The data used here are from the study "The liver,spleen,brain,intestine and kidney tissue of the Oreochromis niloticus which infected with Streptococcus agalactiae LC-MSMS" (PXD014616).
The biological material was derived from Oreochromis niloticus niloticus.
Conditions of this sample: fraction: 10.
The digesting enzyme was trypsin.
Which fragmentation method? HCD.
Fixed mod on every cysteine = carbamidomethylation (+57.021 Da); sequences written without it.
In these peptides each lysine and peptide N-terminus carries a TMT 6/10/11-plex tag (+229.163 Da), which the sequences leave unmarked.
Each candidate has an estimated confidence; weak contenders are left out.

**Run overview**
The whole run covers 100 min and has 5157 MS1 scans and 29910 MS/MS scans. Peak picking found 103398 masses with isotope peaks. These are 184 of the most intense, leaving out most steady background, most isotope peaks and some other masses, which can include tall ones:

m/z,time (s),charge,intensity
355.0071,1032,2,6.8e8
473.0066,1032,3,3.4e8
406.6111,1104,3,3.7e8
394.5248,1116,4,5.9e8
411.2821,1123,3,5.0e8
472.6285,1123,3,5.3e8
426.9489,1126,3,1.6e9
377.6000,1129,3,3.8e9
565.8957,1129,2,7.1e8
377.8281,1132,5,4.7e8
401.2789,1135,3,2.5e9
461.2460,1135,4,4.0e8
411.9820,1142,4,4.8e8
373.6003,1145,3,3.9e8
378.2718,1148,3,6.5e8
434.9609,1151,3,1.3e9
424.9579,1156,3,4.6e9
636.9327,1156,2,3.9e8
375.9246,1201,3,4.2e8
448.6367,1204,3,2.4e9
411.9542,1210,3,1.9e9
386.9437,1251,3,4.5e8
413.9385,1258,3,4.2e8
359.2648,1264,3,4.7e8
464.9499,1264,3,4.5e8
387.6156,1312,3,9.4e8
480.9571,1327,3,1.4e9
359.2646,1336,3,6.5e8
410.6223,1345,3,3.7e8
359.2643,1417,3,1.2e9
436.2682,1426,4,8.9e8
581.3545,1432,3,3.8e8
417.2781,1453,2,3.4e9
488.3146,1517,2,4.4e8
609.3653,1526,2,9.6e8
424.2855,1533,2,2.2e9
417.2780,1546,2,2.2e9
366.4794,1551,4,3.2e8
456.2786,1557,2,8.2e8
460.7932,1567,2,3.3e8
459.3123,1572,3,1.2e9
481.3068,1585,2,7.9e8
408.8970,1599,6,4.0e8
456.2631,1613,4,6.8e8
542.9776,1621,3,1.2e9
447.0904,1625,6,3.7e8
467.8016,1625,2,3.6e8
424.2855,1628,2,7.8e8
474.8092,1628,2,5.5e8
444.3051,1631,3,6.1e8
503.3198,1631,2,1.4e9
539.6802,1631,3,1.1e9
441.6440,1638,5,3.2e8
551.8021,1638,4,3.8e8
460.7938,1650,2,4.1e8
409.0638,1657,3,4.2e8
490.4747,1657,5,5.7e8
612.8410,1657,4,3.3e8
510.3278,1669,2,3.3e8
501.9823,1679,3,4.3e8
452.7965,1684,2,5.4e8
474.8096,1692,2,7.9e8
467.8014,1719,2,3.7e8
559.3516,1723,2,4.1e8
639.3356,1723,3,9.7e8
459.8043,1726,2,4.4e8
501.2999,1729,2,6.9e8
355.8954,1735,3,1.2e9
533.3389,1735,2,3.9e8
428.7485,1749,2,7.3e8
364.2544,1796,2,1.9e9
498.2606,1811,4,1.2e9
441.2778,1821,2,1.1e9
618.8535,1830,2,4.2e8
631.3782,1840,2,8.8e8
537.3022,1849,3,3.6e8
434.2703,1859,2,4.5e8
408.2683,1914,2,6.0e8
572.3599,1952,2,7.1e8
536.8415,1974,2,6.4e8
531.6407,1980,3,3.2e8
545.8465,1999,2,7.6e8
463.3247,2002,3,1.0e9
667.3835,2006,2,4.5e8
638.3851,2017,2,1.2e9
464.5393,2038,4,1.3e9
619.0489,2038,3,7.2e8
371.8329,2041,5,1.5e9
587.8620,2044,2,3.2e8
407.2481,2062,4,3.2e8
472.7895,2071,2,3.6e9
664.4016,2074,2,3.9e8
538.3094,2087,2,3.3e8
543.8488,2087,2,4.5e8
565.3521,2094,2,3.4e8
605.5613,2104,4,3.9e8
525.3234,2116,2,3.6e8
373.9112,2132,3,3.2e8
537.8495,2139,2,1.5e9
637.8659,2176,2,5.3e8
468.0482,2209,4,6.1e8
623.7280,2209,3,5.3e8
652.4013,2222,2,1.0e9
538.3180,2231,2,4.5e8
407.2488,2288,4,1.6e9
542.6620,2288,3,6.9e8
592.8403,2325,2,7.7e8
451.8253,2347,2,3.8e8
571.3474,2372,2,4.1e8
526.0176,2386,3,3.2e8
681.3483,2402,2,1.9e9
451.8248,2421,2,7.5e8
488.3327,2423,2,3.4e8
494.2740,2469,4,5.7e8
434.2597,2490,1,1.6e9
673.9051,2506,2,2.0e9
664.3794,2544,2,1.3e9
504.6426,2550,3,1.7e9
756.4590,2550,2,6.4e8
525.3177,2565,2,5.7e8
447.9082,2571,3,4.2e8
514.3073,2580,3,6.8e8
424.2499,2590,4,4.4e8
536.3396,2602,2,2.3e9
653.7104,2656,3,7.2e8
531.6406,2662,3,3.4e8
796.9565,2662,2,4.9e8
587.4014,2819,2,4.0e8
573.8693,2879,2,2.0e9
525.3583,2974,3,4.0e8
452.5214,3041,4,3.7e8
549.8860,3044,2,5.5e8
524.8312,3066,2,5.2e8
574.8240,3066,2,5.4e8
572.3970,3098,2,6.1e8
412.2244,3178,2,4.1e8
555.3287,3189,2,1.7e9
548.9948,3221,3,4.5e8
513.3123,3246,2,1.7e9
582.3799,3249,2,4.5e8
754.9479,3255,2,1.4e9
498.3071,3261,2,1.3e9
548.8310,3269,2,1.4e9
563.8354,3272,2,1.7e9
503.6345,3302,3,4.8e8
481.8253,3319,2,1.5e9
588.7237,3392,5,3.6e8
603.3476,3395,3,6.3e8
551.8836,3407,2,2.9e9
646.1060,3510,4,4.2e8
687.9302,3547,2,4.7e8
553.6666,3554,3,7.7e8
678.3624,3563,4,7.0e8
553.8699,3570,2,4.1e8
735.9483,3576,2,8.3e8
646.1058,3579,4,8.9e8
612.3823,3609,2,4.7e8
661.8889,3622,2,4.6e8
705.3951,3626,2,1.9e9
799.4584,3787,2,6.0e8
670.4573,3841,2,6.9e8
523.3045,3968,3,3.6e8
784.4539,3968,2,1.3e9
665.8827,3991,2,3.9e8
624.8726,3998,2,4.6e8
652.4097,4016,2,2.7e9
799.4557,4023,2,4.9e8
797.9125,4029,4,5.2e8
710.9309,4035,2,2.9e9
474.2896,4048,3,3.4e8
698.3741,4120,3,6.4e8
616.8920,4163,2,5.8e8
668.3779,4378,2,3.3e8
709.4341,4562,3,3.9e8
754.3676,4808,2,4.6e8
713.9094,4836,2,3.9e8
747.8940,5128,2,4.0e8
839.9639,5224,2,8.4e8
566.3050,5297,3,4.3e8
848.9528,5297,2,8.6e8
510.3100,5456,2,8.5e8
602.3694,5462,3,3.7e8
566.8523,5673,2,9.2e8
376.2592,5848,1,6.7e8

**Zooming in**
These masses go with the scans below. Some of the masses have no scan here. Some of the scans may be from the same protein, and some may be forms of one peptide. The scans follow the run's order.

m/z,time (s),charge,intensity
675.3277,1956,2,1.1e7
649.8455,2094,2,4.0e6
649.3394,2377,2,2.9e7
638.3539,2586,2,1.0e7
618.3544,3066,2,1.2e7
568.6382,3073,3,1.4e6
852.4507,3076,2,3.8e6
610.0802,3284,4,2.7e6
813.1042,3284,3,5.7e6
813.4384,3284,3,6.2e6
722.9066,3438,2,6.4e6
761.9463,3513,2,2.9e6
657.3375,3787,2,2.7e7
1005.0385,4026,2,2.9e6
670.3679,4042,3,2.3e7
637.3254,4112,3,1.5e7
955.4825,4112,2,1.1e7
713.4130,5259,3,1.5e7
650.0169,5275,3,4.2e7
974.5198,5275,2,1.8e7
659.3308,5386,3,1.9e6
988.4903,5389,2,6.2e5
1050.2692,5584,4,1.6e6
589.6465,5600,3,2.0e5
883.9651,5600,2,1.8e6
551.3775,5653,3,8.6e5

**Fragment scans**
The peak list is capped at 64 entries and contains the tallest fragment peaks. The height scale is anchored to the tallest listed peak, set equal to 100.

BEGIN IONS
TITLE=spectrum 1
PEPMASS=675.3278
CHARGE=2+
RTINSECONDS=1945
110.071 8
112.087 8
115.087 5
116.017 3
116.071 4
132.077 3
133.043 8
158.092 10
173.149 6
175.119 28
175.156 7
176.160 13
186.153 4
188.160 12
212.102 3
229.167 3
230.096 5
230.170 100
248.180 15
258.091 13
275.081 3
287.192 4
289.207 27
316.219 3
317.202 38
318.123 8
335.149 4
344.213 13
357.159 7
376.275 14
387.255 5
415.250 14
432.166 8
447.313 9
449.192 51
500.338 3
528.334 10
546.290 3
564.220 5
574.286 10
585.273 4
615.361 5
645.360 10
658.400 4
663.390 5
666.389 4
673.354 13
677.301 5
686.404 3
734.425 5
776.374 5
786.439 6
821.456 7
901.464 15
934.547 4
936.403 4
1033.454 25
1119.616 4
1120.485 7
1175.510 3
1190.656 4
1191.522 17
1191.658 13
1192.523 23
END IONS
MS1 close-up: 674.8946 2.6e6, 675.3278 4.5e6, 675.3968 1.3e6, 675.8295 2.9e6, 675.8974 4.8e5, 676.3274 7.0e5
Peak labels: {"y1": 175.12, "y2": 335.15, "y3": 449.19, "y4": 564.22, "y5": 677.30, "y6": 776.37, "y7": 936.40, "y8": 1033.45, "b1": 317.20, "b3": 574.29, "b4": 673.35, "b5": 786.44, "b6": 901.46, "y1-NH3": 158.09, "y2-NH3": 318.12, "y3-NH3": 432.17, "a1": 289.21, "a3": 546.29, "a4": 645.36, "int PCV": 357.16, "int PCVLD": 585.27, "immonium R-NH3": 112.09, "immonium C(cam)": 133.04, "tag ion": 230.17}
Proposed peptide: SPCVLDNCR
Reliability: very strong, 99%
Next best: n/a

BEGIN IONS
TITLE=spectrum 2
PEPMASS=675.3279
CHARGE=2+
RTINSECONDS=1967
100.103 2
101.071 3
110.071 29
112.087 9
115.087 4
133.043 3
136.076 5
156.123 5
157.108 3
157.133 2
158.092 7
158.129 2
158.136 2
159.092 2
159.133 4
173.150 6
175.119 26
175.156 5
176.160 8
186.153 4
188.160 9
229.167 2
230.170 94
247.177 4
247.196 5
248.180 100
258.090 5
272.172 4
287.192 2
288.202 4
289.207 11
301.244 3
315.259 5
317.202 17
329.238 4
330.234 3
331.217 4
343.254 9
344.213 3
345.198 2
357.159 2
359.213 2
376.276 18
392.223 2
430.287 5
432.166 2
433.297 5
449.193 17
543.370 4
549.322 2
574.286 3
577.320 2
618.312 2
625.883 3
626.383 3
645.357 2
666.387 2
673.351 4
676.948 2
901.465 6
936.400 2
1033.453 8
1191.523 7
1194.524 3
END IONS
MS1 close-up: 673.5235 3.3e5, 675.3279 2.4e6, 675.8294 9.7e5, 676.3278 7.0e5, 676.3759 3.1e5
Same precursor as scan 1 and at about the same time. Recurring here: scan 1's b1, b3, b4, b6, y1, y3, y7 and y8.
Peak labels: {"y1": 175.12, "y3": 449.19, "y7": 936.40, "y8": 1033.45, "b1": 317.20, "b3": 574.29, "b4": 673.35, "b6": 901.47, "y1-H2O": 157.11, "y1-NH3": 158.09, "y3-NH3": 432.17, "a1": 289.21, "a4": 645.36, "immonium R-NH3": 112.09, "immonium C(cam)": 133.04, "tag ion": 230.17}
Proposed peptide: SPCVLDNCR
Reliability: very strong, 99%
Next best: n/a

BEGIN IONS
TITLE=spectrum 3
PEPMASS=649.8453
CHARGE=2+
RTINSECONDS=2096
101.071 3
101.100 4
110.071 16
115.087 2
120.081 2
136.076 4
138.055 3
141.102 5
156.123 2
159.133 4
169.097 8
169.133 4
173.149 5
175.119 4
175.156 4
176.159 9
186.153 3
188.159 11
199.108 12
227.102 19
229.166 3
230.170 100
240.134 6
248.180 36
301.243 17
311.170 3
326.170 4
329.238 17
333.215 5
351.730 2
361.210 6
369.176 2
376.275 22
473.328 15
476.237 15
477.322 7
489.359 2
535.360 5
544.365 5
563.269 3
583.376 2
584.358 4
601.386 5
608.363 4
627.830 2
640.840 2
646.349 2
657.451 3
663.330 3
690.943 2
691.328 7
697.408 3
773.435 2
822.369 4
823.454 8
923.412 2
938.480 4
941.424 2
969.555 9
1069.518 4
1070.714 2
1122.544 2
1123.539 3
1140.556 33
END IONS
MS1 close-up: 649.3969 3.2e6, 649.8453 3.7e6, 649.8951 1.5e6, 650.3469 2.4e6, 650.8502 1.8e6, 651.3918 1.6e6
Peak labels: {"y1": 376.28, "y2": 477.32, "y3": 608.36, "y5": 823.45, "y6": 938.48, "b1": 361.21, "b2": 476.24, "b3": 563.27, "b4": 691.33, "b5": 822.37, "b6": 923.41, "a1": 333.22, "a4": 663.33, "parent-H2O++": 640.84, "immonium Q": 101.07, "tag ion": 230.17}
Proposed peptide: MDSQMTK
Reliability: very strong, 99%
Next best: n/a

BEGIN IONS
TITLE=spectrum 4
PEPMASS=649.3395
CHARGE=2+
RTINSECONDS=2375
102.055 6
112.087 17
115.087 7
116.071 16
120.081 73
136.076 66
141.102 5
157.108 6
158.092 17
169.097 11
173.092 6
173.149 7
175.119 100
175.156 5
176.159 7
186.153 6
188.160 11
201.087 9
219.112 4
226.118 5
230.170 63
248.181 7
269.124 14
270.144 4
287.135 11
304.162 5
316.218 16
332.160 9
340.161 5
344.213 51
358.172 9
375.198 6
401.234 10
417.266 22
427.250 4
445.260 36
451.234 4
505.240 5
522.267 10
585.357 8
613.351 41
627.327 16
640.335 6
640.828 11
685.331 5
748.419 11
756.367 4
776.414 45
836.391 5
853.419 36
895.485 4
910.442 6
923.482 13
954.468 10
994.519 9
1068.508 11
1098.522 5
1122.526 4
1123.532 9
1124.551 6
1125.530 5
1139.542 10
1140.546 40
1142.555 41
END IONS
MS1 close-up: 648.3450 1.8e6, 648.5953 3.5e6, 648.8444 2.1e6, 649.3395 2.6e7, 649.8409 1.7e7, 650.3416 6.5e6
Peak labels: {"y1": 175.12, "y2": 304.16, "y3": 375.20, "y4": 522.27, "y5": 685.33, "y6": 756.37, "y7": 853.42, "y8": 954.47, "b1": 344.21, "b2": 445.26, "b4": 613.35, "b5": 776.41, "b6": 923.48, "b7": 994.52, "y1-H2O": 157.11, "y1-NH3": 158.09, "y2-NH3": 287.14, "y3-NH3": 358.17, "y4-NH3": 505.24, "y7-NH3": 836.39, "b2-H2O": 427.25, "a1": 316.22, "a2": 417.27, "a4": 585.36, "a5": 748.42, "a6": 895.49, "parent-H2O++": 640.34, "parent-NH3++": 640.83, "int PA-CO": 141.10, "int PA": 169.10, "int AE-CO": 173.09, "int AE": 201.09, "int FA": 219.11, "int TPA": 270.14, "int PAY": 332.16, "immonium E": 102.06, "immonium R-NH3": 112.09, "immonium F": 120.08, "immonium Y": 136.08, "tag ion": 230.17}
Proposed peptide: NTPAYFAER
Reliability: very strong, 99%
Next best: n/a

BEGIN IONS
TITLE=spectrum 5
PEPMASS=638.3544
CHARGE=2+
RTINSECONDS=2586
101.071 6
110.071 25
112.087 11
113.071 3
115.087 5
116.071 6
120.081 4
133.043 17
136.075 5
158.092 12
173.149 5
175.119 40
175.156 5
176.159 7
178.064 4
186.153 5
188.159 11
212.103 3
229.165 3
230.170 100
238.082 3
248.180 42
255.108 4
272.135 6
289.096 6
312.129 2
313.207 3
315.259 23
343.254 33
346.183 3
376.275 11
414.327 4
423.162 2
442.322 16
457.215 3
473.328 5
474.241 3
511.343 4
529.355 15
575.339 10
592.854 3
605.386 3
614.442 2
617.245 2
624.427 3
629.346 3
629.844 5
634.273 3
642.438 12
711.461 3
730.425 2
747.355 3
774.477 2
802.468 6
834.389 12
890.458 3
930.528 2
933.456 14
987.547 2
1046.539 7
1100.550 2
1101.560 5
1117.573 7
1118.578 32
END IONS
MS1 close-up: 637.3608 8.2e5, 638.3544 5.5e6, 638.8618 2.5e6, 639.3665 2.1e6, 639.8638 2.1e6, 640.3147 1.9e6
Peak labels: {"y1": 175.12, "y3": 346.18, "y4": 474.24, "y5": 634.27, "y6": 747.36, "y7": 834.39, "y8": 933.46, "b1": 343.25, "b2": 442.32, "b3": 529.36, "b4": 642.44, "b5": 802.47, "b6": 930.53, "b7": 987.55, "y1-NH3": 158.09, "y2-NH3": 272.14, "y4-NH3": 457.22, "y5-NH3": 617.25, "b3-H2O": 511.34, "b4-H2O": 624.43, "a1": 315.26, "a2": 414.33, "a4": 614.44, "a5": 774.48, "parent-H2O++": 629.35, "parent-NH3++": 629.84, "immonium Q": 101.07, "immonium R-NH3": 112.09, "immonium C(cam)": 133.04, "tag ion": 230.17}
Proposed peptide: LVSLCQGNR
Reliability: very strong, 99%
Next best: n/a

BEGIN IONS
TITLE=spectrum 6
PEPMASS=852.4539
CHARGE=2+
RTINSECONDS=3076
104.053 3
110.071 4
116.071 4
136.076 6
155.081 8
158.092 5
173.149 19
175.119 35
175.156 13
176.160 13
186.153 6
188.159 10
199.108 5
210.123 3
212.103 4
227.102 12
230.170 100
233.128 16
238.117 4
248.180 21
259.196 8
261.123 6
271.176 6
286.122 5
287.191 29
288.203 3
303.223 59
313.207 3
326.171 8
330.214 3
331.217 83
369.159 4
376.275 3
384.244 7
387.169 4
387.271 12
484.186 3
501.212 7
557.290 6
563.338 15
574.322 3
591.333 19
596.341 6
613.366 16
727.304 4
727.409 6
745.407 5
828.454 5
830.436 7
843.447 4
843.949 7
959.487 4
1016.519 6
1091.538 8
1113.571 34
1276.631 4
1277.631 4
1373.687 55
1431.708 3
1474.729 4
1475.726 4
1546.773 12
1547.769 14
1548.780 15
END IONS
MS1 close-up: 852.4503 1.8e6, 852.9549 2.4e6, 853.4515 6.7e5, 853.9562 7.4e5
Peak labels: {"y1": 175.12, "y2": 288.20, "y3": 387.27, "y5": 613.37, "y6": 727.41, "y7": 828.45, "y9": 1016.52, "y10": 1113.57, "y10++": 557.29, "y11": 1276.63, "y12": 1373.69, "b1": 331.22, "b3": 591.33, "b5": 745.41, "b8": 1091.54, "y1-NH3": 158.09, "y2-NH3": 271.18, "y5-NH3": 596.34, "a1": 303.22, "a3": 563.34, "parent-H2O++": 843.45, "int PG": 155.08, "int PE-CO": 199.11, "int NP": 212.10, "int PE": 227.10, "int PY-CO": 233.13, "int PY": 261.12, "int PGM": 286.12, "int PEV": 326.17, "int PGMT": 387.17, "int PGMTN": 501.21, "immonium M": 104.05, "immonium Y": 136.08, "tag ion": 230.17, "parent-H2O++ 13C": 843.95, "y11 13C": 1277.63}
Proposed peptide: TPYPGMTNPEVIR
Reliability: very strong, 99%
Next best: n/a

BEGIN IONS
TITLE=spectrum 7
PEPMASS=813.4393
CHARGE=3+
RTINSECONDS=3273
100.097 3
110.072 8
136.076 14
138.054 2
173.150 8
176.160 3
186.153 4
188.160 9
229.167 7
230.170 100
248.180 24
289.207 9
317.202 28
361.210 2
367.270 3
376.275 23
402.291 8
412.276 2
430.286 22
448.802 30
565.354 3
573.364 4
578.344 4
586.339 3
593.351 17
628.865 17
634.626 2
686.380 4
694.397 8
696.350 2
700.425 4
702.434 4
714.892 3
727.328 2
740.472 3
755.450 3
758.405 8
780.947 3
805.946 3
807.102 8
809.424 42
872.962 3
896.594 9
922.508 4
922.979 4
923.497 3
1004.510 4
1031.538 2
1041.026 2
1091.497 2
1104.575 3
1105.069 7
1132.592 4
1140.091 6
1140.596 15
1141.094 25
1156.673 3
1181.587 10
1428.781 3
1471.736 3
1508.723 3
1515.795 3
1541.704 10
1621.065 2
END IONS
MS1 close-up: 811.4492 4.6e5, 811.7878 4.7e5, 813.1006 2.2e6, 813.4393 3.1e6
Peak labels: {"y1": 376.28, "y2++": 367.27, "y3": 896.59, "y3++": 448.80, "y6++": 578.34, "y7++": 628.87, "y8++": 686.38, "y9": 1428.78, "y9++": 714.89, "y10": 1515.80, "y10++": 758.41, "y13++": 922.98, "y14++": 1004.51, "b1": 317.20, "b2": 430.29, "b3": 593.35, "b4": 694.40, "b5": 809.42, "b6": 922.51, "b9": 1181.59, "b13": 1541.70, "y11-H2O++": 805.95, "b2-H2O": 412.28, "a1": 289.21, "a2": 402.29, "a3": 565.35, "parent-H2O+++": 807.10, "immonium Y": 136.08, "tag ion": 230.17}
Proposed peptide: SLYTDISGDTSGDYKK isolated at M+1
Reliability: very strong, 99%
Next best: n/a

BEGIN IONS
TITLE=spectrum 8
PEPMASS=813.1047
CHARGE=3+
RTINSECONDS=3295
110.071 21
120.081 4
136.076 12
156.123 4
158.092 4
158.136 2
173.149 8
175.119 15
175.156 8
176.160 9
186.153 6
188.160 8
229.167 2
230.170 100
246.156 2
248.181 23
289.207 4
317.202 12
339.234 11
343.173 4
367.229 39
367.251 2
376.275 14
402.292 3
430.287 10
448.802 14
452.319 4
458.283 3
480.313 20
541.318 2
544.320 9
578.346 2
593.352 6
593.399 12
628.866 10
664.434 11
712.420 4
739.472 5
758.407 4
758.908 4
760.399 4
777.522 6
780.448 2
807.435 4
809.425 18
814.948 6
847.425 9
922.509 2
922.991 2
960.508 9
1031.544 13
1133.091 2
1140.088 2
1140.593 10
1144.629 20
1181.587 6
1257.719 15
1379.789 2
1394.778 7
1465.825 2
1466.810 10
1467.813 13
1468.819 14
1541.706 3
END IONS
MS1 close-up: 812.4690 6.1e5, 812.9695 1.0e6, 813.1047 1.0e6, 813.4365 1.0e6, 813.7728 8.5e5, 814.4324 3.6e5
Peak labels: {"y1": 376.28, "y3++": 448.80, "y6++": 578.35, "y7++": 628.87, "y10++": 758.41, "y11++": 814.95, "y13++": 922.99, "b1": 317.20, "b2": 430.29, "b3": 593.35, "b5": 809.43, "b6": 922.51, "b9": 1181.59, "b13": 1541.71, "a1": 289.21, "a2": 402.29, "parent-NH3+++": 807.44, "immonium Y": 136.08, "tag ion": 230.17, "y10++ 13C": 758.91}
Proposed peptide: SLYTDISGDTSGDYKK
Reliability: very strong, 99%
Next best: n/a
Probably mixed in: HLLALSSELANAR, 2+, precursor 812.47. Ions: y1 175.12, y2 246.16, b2 480.31, y5 544.32, b3 593.40, b4 664.43, y7 760.40, b5 777.52, y8 847.43, y9 960.51, y10 1031.54, y11 1144.63, y12 1257.72

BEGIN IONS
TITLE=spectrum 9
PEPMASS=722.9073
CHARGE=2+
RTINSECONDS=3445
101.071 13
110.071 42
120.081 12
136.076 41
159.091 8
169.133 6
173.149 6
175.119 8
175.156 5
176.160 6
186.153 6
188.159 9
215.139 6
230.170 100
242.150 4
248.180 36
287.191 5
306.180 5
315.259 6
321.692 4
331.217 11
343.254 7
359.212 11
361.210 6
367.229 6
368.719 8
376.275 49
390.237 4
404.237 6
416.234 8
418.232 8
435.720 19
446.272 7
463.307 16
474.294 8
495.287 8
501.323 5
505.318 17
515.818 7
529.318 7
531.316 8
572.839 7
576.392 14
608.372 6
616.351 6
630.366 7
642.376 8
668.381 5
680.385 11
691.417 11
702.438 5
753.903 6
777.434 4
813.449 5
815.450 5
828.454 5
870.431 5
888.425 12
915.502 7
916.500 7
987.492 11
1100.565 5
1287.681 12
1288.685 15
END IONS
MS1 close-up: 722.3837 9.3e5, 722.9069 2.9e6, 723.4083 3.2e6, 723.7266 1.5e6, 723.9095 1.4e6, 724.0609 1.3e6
Peak labels: {"y1": 376.28, "y2": 505.32, "y4": 815.45, "y5": 916.50, "b1": 359.21, "b3": 529.32, "b4": 630.37, "a1": 331.22, "a3": 501.32, "immonium F": 120.08, "immonium Y": 136.08, "tag ion": 230.17}
Proposed peptide: EIGTYFEK
Reliability: weak, 50%
Next best: n/a

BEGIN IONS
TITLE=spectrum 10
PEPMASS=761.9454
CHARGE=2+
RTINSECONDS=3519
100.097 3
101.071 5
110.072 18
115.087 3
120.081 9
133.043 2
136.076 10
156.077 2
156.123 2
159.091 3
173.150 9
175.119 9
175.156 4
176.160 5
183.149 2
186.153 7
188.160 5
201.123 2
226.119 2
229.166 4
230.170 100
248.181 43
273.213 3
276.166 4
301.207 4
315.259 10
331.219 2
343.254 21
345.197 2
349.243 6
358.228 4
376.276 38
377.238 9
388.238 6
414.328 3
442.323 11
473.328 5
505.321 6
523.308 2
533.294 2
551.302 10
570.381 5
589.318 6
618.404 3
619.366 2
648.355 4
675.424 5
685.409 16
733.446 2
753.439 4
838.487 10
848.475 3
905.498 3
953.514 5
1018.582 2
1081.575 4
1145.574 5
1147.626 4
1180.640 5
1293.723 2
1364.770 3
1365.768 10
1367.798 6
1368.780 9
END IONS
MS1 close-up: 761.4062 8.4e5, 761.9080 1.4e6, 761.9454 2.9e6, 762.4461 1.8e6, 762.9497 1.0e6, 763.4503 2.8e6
Peak labels: {"y1": 376.28, "y2": 505.32, "y3": 618.40, "y4": 675.42, "y5": 838.49, "y6": 953.51, "y7": 1081.58, "y8": 1180.64, "b1": 343.25, "b2": 442.32, "b3": 570.38, "b4": 685.41, "b5": 848.48, "b6": 905.50, "b7": 1018.58, "b8": 1147.63, "a1": 315.26, "a2": 414.33, "parent-NH3++": 753.44, "immonium Q": 101.07, "immonium Y": 136.08, "tag ion": 230.17}
Proposed peptide: LVQDYGLEK
Reliability: very strong, 99%
Next best: n/a

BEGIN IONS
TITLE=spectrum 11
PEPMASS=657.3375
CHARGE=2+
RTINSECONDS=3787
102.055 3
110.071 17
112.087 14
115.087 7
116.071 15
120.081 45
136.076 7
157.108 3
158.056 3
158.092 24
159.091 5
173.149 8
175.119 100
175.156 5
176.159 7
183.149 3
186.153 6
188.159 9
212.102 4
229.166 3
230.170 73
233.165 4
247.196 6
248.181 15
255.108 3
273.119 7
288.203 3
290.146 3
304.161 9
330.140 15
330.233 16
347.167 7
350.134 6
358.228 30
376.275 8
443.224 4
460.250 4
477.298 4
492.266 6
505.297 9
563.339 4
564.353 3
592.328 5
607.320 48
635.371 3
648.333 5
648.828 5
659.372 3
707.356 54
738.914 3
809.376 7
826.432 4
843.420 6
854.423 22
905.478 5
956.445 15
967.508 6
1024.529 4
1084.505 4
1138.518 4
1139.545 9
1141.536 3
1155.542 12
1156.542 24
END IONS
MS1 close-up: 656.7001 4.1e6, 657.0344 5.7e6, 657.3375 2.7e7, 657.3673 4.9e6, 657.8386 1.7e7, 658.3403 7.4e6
Peak labels: {"y1": 175.12, "y2": 290.15, "y3": 347.17, "y4": 460.25, "y5": 607.32, "y5++": 304.16, "y7": 809.38, "y8": 956.45, "b1": 358.23, "b2": 505.30, "b3": 592.33, "b4": 707.36, "b5": 854.42, "b6": 967.51, "b7": 1024.53, "b8": 1139.55, "y1-H2O": 157.11, "y1-NH3": 158.09, "y2-NH3": 273.12, "y3-NH3": 330.14, "y4-NH3": 443.22, "a1": 330.23, "a2": 477.30, "a5": 826.43, "parent-H2O++": 648.33, "parent-NH3++": 648.83, "int FSD": 350.13, "immonium R-NH3": 112.09, "immonium F": 120.08, "tag ion": 230.17}
Proposed peptide: QFSDFLGDR
Reliability: very strong, 99%
Next best: n/a

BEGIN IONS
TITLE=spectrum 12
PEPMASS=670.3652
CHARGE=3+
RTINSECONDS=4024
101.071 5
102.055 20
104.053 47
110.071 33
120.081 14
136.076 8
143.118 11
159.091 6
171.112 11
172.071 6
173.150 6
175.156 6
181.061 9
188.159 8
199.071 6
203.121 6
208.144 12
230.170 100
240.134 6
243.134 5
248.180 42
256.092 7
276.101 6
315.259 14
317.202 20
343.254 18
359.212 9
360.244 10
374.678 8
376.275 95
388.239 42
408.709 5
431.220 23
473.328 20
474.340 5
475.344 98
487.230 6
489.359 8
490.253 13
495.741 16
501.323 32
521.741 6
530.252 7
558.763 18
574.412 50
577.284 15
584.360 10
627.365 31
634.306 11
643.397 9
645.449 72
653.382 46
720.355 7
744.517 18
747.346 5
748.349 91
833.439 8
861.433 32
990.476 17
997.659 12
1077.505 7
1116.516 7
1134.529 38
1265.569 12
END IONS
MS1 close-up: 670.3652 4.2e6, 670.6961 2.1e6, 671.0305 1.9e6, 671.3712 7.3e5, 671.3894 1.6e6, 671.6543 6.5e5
Peak labels: {"y1": 376.28, "y2": 475.34, "y3": 574.41, "y4": 645.45, "y5": 744.52, "b1": 359.21, "b2": 490.25, "b3": 577.28, "b4": 634.31, "b5": 748.35, "b6": 861.43, "b7": 990.48, "b8": 1077.51, "b9": 1134.53, "b10": 1265.57, "b9-H2O": 1116.52, "a5": 720.36, "a6": 833.44, "int VA-CO": 143.12, "int VA": 171.11, "int GN": 172.07, "int LE": 243.13, "int MSG": 276.10, "immonium E": 102.06, "immonium M": 104.05, "tag ion": 230.17}
Proposed peptide: EMSGNLESGMVAVVK
Reliability: very strong, 99%
Next best: n/a

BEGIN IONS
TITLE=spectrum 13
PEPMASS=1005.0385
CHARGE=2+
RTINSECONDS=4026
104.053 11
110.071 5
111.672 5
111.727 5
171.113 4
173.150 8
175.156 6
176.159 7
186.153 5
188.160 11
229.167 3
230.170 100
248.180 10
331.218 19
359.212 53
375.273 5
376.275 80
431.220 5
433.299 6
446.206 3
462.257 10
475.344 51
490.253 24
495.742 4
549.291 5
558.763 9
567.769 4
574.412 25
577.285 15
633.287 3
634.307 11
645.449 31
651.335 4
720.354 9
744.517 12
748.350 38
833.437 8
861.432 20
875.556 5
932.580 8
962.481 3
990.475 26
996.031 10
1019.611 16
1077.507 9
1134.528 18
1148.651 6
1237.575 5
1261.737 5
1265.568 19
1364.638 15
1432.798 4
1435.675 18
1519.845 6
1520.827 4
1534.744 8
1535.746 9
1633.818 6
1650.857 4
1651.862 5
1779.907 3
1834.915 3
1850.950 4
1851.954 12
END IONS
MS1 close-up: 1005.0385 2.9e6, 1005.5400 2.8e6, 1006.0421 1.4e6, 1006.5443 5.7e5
The same neutral mass as scan 12, at another charge and at about the same time. Shared peaks include scan 12's b8, b9, b10, y1, y2, y3, y4 and y5.
Peak labels: {"y1": 376.28, "y2": 475.34, "y3": 574.41, "y4": 645.45, "y5": 744.52, "y6": 875.56, "y7": 932.58, "y8": 1019.61, "y9": 1148.65, "y10": 1261.74, "y12": 1432.80, "y13": 1519.85, "b1": 359.21, "b2": 490.25, "b3": 577.29, "b4": 634.31, "b5": 748.35, "b6": 861.43, "b7": 990.48, "b8": 1077.51, "b9": 1134.53, "b10": 1265.57, "b11": 1364.64, "b12": 1435.68, "b13": 1534.74, "b14": 1633.82, "a1": 331.22, "a2": 462.26, "a3": 549.29, "a5": 720.35, "a6": 833.44, "a7": 962.48, "a10": 1237.58, "parent-H2O++": 996.03, "int VA": 171.11, "immonium M": 104.05, "tag ion": 230.17, "b13 13C": 1535.75}
Proposed peptide: EMSGNLESGMVAVVK
Reliability: very strong, 99%
Next best: n/a

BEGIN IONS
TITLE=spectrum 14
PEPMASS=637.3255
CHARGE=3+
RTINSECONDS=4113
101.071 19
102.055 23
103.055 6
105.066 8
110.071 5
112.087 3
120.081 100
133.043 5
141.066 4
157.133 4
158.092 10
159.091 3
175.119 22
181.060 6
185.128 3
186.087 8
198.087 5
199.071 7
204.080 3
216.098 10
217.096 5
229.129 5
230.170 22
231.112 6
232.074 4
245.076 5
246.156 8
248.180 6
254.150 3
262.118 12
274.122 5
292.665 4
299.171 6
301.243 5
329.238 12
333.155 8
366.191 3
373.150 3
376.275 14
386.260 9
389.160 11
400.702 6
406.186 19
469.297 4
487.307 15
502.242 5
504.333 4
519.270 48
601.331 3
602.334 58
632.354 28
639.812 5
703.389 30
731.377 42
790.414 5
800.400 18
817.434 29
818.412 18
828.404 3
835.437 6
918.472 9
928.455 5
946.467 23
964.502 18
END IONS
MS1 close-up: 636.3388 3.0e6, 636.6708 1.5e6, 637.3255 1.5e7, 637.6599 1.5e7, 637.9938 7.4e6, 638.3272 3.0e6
Peak labels: {"y1": 175.12, "y2": 246.16, "y3": 406.19, "y4": 519.27, "y5": 632.35, "y6": 703.39, "y7": 817.43, "y8": 964.50, "b1": 329.24, "b2": 386.26, "b3": 487.31, "b4": 602.33, "b5": 731.38, "b6": 818.41, "b7": 946.47, "y1-NH3": 158.09, "y2-NH3": 229.13, "y3-NH3": 389.16, "y4-NH3": 502.24, "b3-H2O": 469.30, "b6-H2O": 800.40, "b7-H2O": 928.46, "a1": 301.24, "a6": 790.41, "a7": 918.47, "int AI-CO": 157.13, "int AI": 185.13, "int NA": 186.09, "int SQ-H2O": 198.09, "int CA-CO": 204.08, "int SQ": 216.10, "int CA": 232.07, "int DE": 245.08, "int FN": 262.12, "int LC": 274.12, "int NAI": 299.17, "int FNA": 333.16, "immonium Q": 101.07, "immonium E": 102.06, "immonium R-NH3": 112.09, "immonium F": 120.08, "immonium C(cam)": 133.04, "tag ion": 230.17}
Proposed peptide: VGTDESQFNAILCAR
Reliability: very strong, 99%
Next best: n/a

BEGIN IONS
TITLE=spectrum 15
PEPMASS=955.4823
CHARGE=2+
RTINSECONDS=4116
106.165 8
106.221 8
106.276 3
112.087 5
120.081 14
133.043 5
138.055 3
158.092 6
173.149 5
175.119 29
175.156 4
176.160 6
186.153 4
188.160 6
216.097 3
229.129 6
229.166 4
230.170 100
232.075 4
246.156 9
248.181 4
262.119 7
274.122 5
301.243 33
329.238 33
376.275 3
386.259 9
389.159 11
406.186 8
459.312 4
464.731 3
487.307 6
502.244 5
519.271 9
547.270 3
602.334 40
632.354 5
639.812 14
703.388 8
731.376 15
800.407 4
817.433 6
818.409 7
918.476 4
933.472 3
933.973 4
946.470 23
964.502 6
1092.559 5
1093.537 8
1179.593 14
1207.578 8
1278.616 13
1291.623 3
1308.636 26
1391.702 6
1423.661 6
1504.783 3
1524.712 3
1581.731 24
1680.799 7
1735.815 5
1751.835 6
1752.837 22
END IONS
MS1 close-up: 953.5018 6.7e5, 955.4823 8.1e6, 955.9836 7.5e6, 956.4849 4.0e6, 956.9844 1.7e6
The same neutral mass as scan 14, at another charge and at about the same time. Recurring here: scan 14's y1, y2, y3, y4, y5, y6, y7 and y8.
Peak labels: {"y1": 175.12, "y2": 246.16, "y3": 406.19, "y4": 519.27, "y5": 632.35, "y6": 703.39, "y7": 817.43, "y8": 964.50, "y9": 1092.56, "y10": 1179.59, "y11": 1308.64, "y12": 1423.66, "y13": 1524.71, "y14": 1581.73, "b1": 329.24, "b2": 386.26, "b3": 487.31, "b4": 602.33, "b5": 731.38, "b6": 818.41, "b7": 946.47, "b8": 1093.54, "b9": 1207.58, "b10": 1278.62, "b11": 1391.70, "b12": 1504.78, "y1-NH3": 158.09, "y2-NH3": 229.13, "y3-NH3": 389.16, "y4-NH3": 502.24, "a1": 301.24, "a3": 459.31, "a7": 918.48, "int SQ": 216.10, "int CA": 232.08, "int FN": 262.12, "int LC": 274.12, "immonium R-NH3": 112.09, "immonium F": 120.08, "immonium C(cam)": 133.04, "tag ion": 230.17}
Proposed peptide: VGTDESQFNAILCAR
Reliability: very strong, 99%
Next best: n/a

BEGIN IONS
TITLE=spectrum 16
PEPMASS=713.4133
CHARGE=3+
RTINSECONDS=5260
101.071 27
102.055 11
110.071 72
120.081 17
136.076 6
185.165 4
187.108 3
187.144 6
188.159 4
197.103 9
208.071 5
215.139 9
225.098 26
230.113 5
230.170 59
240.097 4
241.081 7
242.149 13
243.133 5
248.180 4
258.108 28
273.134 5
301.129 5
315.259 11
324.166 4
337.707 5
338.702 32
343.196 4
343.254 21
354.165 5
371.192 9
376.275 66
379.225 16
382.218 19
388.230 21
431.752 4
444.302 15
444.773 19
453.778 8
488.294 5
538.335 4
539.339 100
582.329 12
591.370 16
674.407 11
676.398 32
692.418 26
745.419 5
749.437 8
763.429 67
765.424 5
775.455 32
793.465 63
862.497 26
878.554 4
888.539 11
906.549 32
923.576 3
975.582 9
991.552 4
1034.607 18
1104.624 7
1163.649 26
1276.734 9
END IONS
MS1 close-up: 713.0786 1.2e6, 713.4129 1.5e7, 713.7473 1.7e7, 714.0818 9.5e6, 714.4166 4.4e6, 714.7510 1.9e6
Peak labels: {"y1": 376.28, "y2": 539.34, "y3": 676.40, "y3++": 338.70, "y4": 763.43, "y4++": 382.22, "y5": 862.50, "y5++": 431.75, "y6": 975.58, "y6++": 488.29, "y7": 1104.62, "b1": 343.25, "b2": 444.30, "b3": 591.37, "b4": 692.42, "b5": 793.47, "b6": 906.55, "b7": 1034.61, "b8": 1163.65, "b9": 1276.73, "y4-H2O": 745.42, "y11-H2O++": 765.42, "b4-H2O": 674.41, "b5-H2O": 775.46, "b6-H2O": 888.54, "a1": 315.26, "a6": 878.55, "int VS": 187.11, "int TL-CO": 187.14, "int SH-CO": 197.10, "int TL": 215.14, "int SH": 225.10, "int QE-CO": 230.11, "int QE-H2O": 240.10, "int LQ": 242.15, "int EL": 243.13, "int QE": 258.11, "int HY-CO": 273.13, "int HY": 301.13, "int VSH": 324.17, "int TLQ": 343.20, "int LQE": 371.19, "immonium Q": 101.07, "immonium E": 102.06, "immonium H": 110.07, "immonium F": 120.08, "immonium Y": 136.08, "tag ion": 230.17}
Proposed peptide: ITFTTLQELVSHYK
Reliability: very strong, 99%
Next best: n/a

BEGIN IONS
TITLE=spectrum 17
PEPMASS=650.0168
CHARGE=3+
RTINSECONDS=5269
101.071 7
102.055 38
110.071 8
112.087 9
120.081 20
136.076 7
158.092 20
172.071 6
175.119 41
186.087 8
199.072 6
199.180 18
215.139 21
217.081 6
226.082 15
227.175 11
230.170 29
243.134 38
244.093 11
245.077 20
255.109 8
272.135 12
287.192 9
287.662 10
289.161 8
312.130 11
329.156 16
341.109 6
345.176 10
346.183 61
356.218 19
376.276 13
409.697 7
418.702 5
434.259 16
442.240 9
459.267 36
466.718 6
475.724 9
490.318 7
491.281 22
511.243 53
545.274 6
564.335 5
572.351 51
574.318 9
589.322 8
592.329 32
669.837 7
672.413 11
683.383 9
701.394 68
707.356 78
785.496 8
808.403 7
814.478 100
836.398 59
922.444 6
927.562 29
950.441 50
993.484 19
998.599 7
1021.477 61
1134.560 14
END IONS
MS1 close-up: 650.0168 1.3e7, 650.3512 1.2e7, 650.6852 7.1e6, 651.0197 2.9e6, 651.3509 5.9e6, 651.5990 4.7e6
Peak labels: {"y1": 175.12, "y2": 289.16, "y3": 346.18, "y4": 459.27, "y5": 572.35, "y6": 701.39, "y7": 814.48, "y8": 927.56, "y9": 998.60, "b1": 287.19, "b2": 434.26, "b3": 491.28, "b4": 592.33, "b5": 707.36, "b6": 836.40, "b7": 950.44, "b8": 1021.48, "b9": 1134.56, "y1-NH3": 158.09, "y2-NH3": 272.14, "y3-NH3": 329.16, "y4-NH3": 442.24, "y6-H2O": 683.38, "b4-H2O": 574.32, "a4": 564.34, "a6": 808.40, "a7": 922.44, "a8": 993.48, "int GN": 172.07, "int NA": 186.09, "int TD-H2O": 199.07, "int II-CO": 199.18, "int IE-CO": 215.14, "int TD": 217.08, "int EN-H2O": 226.08, "int II": 227.18, "int IE": 243.13, "int EN": 244.09, "int DE": 245.08, "int IIE": 356.22, "immonium E": 102.06, "immonium R-NH3": 112.09, "immonium F": 120.08, "tag ion": 230.17}
Proposed peptide: GFGTDENAIIELLGNR
Reliability: very strong, 99%
Next best: n/a

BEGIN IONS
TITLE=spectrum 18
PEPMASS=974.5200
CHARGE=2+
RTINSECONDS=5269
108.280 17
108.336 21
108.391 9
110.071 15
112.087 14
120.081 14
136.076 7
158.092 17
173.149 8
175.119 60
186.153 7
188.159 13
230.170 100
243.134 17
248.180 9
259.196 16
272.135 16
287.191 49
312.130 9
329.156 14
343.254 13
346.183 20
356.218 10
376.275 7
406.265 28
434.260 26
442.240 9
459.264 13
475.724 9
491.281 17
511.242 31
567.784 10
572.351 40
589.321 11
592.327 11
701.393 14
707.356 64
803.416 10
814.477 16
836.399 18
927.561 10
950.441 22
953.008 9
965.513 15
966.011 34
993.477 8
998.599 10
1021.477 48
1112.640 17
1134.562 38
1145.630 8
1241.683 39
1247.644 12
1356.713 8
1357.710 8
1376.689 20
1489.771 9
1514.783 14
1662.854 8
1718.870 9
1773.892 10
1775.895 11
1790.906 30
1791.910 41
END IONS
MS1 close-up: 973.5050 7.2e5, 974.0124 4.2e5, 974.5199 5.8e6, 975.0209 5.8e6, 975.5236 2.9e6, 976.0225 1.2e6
The same neutral mass as scan 17, at another charge and at about the same time. The peaks in common include scan 17's y1, y3, y4, y5, y6, y7, y8 and y9.
Peak labels: {"y1": 175.12, "y3": 346.18, "y4": 459.26, "y5": 572.35, "y6": 701.39, "y7": 814.48, "y8": 927.56, "y9": 998.60, "y10": 1112.64, "y11": 1241.68, "y12": 1356.71, "y14": 1514.78, "b1": 287.19, "b2": 434.26, "b3": 491.28, "b4": 592.33, "b5": 707.36, "b6": 836.40, "b7": 950.44, "b8": 1021.48, "b9": 1134.56, "b10": 1247.64, "b11": 1376.69, "b12": 1489.77, "y1-NH3": 158.09, "y2-NH3": 272.14, "y3-NH3": 329.16, "y4-NH3": 442.24, "a1": 259.20, "a2": 406.27, "a8": 993.48, "parent-H2O++": 965.51, "parent-NH3++": 966.01, "int IE": 243.13, "int IIE": 356.22, "immonium R-NH3": 112.09, "immonium F": 120.08, "tag ion": 230.17, "y12 13C": 1357.71}
Proposed peptide: GFGTDENAIIELLGNR
Reliability: very strong, 99%
Next best: n/a

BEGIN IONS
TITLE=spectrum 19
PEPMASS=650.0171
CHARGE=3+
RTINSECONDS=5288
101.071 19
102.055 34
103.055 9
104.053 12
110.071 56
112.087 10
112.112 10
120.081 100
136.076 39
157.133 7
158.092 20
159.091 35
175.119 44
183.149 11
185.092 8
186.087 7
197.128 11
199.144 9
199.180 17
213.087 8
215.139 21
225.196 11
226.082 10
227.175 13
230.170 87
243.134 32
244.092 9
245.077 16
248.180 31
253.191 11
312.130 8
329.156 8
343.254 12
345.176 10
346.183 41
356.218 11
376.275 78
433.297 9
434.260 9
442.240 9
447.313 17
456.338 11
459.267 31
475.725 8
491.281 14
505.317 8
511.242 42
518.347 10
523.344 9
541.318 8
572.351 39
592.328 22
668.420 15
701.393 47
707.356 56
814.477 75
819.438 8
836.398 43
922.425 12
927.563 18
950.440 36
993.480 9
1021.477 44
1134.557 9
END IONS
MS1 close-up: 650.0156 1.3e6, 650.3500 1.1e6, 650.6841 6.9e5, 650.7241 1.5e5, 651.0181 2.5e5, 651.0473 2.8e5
Same precursor as scan 17 and at about the same time. Recurring here: that scan's b9, y1, y3, y4, y5, y6, y7 and y8.
Peak labels: {"y1": 175.12, "y3": 346.18, "y4": 459.27, "y5": 572.35, "y6": 701.39, "y7": 814.48, "y8": 927.56, "b2": 434.26, "b3": 491.28, "b4": 592.33, "b5": 707.36, "b6": 836.40, "b7": 950.44, "b8": 1021.48, "b9": 1134.56, "y1-NH3": 158.09, "y3-NH3": 329.16, "y4-NH3": 442.24, "a8": 993.48, "int NA": 186.09, "int II-CO": 199.18, "int IE-CO": 215.14, "int EN-H2O": 226.08, "int II": 227.18, "int IE": 243.13, "int EN": 244.09, "int DE": 245.08, "int IIE": 356.22, "immonium E": 102.06, "immonium R-NH3": 112.09, "immonium F": 120.08, "tag ion": 230.17}
Proposed peptide: GFGTDENAIIELLGNR
Reliability: very strong, 99%
Next best: n/a

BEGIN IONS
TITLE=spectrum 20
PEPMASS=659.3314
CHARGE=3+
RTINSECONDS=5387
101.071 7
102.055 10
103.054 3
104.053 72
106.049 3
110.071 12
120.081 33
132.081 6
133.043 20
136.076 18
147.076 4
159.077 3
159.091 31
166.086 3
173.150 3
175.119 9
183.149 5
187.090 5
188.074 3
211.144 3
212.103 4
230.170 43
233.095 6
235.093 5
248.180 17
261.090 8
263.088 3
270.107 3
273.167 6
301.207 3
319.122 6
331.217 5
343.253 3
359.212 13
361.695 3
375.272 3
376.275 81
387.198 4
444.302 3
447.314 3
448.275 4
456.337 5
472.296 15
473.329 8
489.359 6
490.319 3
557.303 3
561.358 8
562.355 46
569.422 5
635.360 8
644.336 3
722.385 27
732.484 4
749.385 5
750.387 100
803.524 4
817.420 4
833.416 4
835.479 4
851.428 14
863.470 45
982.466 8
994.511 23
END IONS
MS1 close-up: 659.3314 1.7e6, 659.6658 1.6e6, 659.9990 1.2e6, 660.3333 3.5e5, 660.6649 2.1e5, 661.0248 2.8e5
Peak labels: {"y1": 376.28, "y2": 562.36, "y3": 722.39, "y3++": 361.70, "y4": 851.43, "y5": 982.47, "b1": 359.21, "b2": 472.30, "b3": 635.36, "b4": 750.39, "b5": 863.47, "b6": 994.51, "y2-NH3++": 273.17, "y4-H2O": 833.42, "a1": 331.22, "a2": 444.30, "a5": 835.48, "int ME-CO": 233.10, "int MM-CO": 235.09, "int ME": 261.09, "int MM": 263.09, "immonium E": 102.06, "immonium M": 104.05, "immonium C(cam)": 133.04, "immonium Y": 136.08, "immonium W": 159.09, "tag ion": 230.17}
Proposed peptide: ELYDIMMECWK
Reliability: very strong, 99%
Next best: n/a

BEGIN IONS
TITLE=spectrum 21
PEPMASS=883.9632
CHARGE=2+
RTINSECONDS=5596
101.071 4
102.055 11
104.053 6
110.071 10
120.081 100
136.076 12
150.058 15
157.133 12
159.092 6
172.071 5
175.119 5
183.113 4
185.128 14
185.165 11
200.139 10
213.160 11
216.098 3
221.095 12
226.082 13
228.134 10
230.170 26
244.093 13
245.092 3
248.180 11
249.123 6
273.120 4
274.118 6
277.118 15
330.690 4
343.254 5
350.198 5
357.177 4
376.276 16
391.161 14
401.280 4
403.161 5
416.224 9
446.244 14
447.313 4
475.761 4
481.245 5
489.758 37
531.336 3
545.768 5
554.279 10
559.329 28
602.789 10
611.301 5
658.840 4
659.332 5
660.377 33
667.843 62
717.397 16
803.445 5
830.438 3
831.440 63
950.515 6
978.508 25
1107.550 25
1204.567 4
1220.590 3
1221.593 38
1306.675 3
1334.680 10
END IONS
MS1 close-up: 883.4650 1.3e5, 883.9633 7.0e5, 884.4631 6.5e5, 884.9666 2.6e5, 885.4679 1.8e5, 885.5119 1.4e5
Peak labels: {"y1": 150.06, "y2": 221.10, "b2": 446.24, "b3": 559.33, "b4": 660.38, "b5": 717.40, "b6": 831.44, "b7": 978.51, "b8": 1107.55, "b9": 1221.59, "b10": 1334.68, "b9-NH3": 1204.57, "a3": 531.34, "a6": 803.45, "a7": 950.52, "a10": 1306.68, "int LA-CO": 157.13, "int GN": 172.07, "int LA": 185.13, "int LV-CO": 185.17, "int NL-CO": 200.14, "int LV": 213.16, "int EN-CO": 216.10, "int EN-H2O": 226.08, "int NL": 228.13, "int EN": 244.09, "int FE-CO": 249.12, "int TGN": 273.12, "int FE": 277.12, "int ENL": 357.18, "int NFE": 391.16, "immonium E": 102.06, "immonium M": 104.05, "immonium F": 120.08, "tag ion": 230.17}
Proposed peptide: SELTGNFENLVLAM
Reliability: very strong, 99%
Next best: n/a

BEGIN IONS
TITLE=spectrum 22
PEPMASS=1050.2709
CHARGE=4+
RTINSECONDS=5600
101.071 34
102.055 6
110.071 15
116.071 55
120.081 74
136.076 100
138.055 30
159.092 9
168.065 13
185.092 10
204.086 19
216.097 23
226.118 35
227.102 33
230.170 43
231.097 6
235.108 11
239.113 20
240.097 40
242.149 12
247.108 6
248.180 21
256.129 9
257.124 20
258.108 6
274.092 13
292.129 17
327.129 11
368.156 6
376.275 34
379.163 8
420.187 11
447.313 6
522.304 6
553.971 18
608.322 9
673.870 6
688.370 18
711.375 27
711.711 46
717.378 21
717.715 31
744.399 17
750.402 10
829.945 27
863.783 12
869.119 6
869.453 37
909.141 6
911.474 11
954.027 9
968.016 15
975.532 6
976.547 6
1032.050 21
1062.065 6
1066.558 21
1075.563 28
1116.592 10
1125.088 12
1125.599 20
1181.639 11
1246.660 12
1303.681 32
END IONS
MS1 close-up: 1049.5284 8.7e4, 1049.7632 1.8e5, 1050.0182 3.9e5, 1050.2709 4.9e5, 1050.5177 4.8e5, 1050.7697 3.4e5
Peak labels: {"y1": 116.07, "b10++": 829.95, "b11++": 911.47, "b12++": 968.02, "b13++": 1032.05, "b13+++": 688.37, "b14++": 1075.56, "b14+++": 717.38, "b15++": 1125.09, "b15+++": 750.40, "b16++": 1181.64, "b18++": 1303.68, "b18+++": 869.45, "y2-H2O": 226.12, "y2-NH3": 227.10, "b14-H2O++": 1066.56, "b15-NH3++": 1116.59, "int QS": 216.10, "int TE": 231.10, "int LQ": 242.15, "int QQ": 257.12, "int QY": 292.13, "int QYQ": 420.19, "immonium Q": 101.07, "immonium E": 102.06, "immonium F": 120.08, "immonium Y": 136.08, "tag ion": 230.17, "b14+++ 13C": 717.72, "b15++ 13C": 1125.60}
Proposed peptide: NKPEDRPTFDYLQSVLEDFYTATESQYQQQP isolated at M+2
Reliability: strong, 85%
Next best: n/a

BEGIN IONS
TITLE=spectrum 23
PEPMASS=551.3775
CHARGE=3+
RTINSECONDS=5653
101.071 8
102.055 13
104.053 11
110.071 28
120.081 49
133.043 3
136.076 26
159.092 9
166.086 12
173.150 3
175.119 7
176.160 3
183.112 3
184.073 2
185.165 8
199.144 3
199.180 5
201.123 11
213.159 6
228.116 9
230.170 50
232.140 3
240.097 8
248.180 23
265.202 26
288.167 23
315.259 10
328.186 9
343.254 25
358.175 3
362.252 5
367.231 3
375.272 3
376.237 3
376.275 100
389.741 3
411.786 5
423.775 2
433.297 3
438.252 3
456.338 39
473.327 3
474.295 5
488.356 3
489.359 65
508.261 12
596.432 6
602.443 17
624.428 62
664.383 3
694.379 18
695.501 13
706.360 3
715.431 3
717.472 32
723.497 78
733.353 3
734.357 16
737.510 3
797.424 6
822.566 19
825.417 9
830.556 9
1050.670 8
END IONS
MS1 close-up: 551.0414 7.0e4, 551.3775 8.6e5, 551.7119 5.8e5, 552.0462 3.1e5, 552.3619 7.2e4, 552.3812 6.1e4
Peak labels: {"y1": 376.28, "y2": 489.36, "y3": 602.44, "y4": 717.47, "y5": 830.56, "b1": 343.25, "b2": 456.34, "b4": 624.43, "b5": 723.50, "b6": 822.57, "b8": 1050.67, "a1": 315.26, "a4": 596.43, "a5": 695.50, "int VL-CO": 185.17, "int VV": 199.14, "int VL": 213.16, "int VLD": 328.19, "tag ion": 230.17}
Proposed peptide: ILPAVVLDLLK
Reliability: very strong, 99%
Next best: n/a

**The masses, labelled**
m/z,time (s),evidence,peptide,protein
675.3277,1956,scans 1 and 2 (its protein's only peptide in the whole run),SPCVLDNCR,ALDH9A1 (rests on one peptide)
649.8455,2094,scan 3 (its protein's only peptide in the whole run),MDSQMTK,STX1B (rests on one peptide)
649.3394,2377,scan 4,NTPAYFAER,ANXA11
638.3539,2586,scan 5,LVSLCQGNR,ANXA11
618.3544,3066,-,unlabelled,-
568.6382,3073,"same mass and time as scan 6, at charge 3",TPYPGMTNPEVIR,HCK
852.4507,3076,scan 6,TPYPGMTNPEVIR,HCK
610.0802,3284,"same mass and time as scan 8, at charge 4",SLYTDISGDTSGDYKK,ANXA11
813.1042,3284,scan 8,SLYTDISGDTSGDYKK,ANXA11
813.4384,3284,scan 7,SLYTDISGDTSGDYKK isolated at M+1,ANXA11
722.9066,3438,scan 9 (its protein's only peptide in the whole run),EIGTYFEK (uncertain),"Tetraspanin (I3K1Q7), if the peptide is right (rests on one peptide)"
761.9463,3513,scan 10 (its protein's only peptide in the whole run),LVQDYGLEK,GPD2 (rests on one peptide)
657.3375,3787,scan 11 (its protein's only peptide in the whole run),QFSDFLGDR,gstM (rests on one peptide)
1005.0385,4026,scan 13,EMSGNLESGMVAVVK,ANXA11
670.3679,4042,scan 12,EMSGNLESGMVAVVK,ANXA11
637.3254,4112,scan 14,VGTDESQFNAILCAR,ANXA11
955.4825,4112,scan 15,VGTDESQFNAILCAR,ANXA11
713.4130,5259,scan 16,ITFTTLQELVSHYK,HCK
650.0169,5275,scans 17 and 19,GFGTDENAIIELLGNR,ANXA11
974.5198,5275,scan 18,GFGTDENAIIELLGNR,ANXA11
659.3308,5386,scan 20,ELYDIMMECWK,HCK
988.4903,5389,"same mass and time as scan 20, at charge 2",ELYDIMMECWK,HCK
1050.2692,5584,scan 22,NKPEDRPTFDYLQSVLEDFYTATESQYQQQP isolated at M+2,HCK
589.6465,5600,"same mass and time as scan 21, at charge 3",SELTGNFENLVLAM,ANXA11
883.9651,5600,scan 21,SELTGNFENLVLAM,ANXA11
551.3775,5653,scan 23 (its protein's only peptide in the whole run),ILPAVVLDLLK,MYBBP1A (rests on one peptide)

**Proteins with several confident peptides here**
- Scans 4, 5, 7, 8, 12, 13, 14, 15, 17, 18, 19 and 21: 7 peptides of Annexin (ANXA11, A0A669B9A7). These scans cover residues 171-186, 212-225, 294-302, 328-342, 369-383, 387-395 and 436-451 of its 461 residues.
- Scans 6, 16, 20 and 22: 4 peptides of Tyrosine-protein kinase (HCK, A0A669DUZ5). These scans cover residues 242-255, 485-497 and 514-555 of its 555 residues.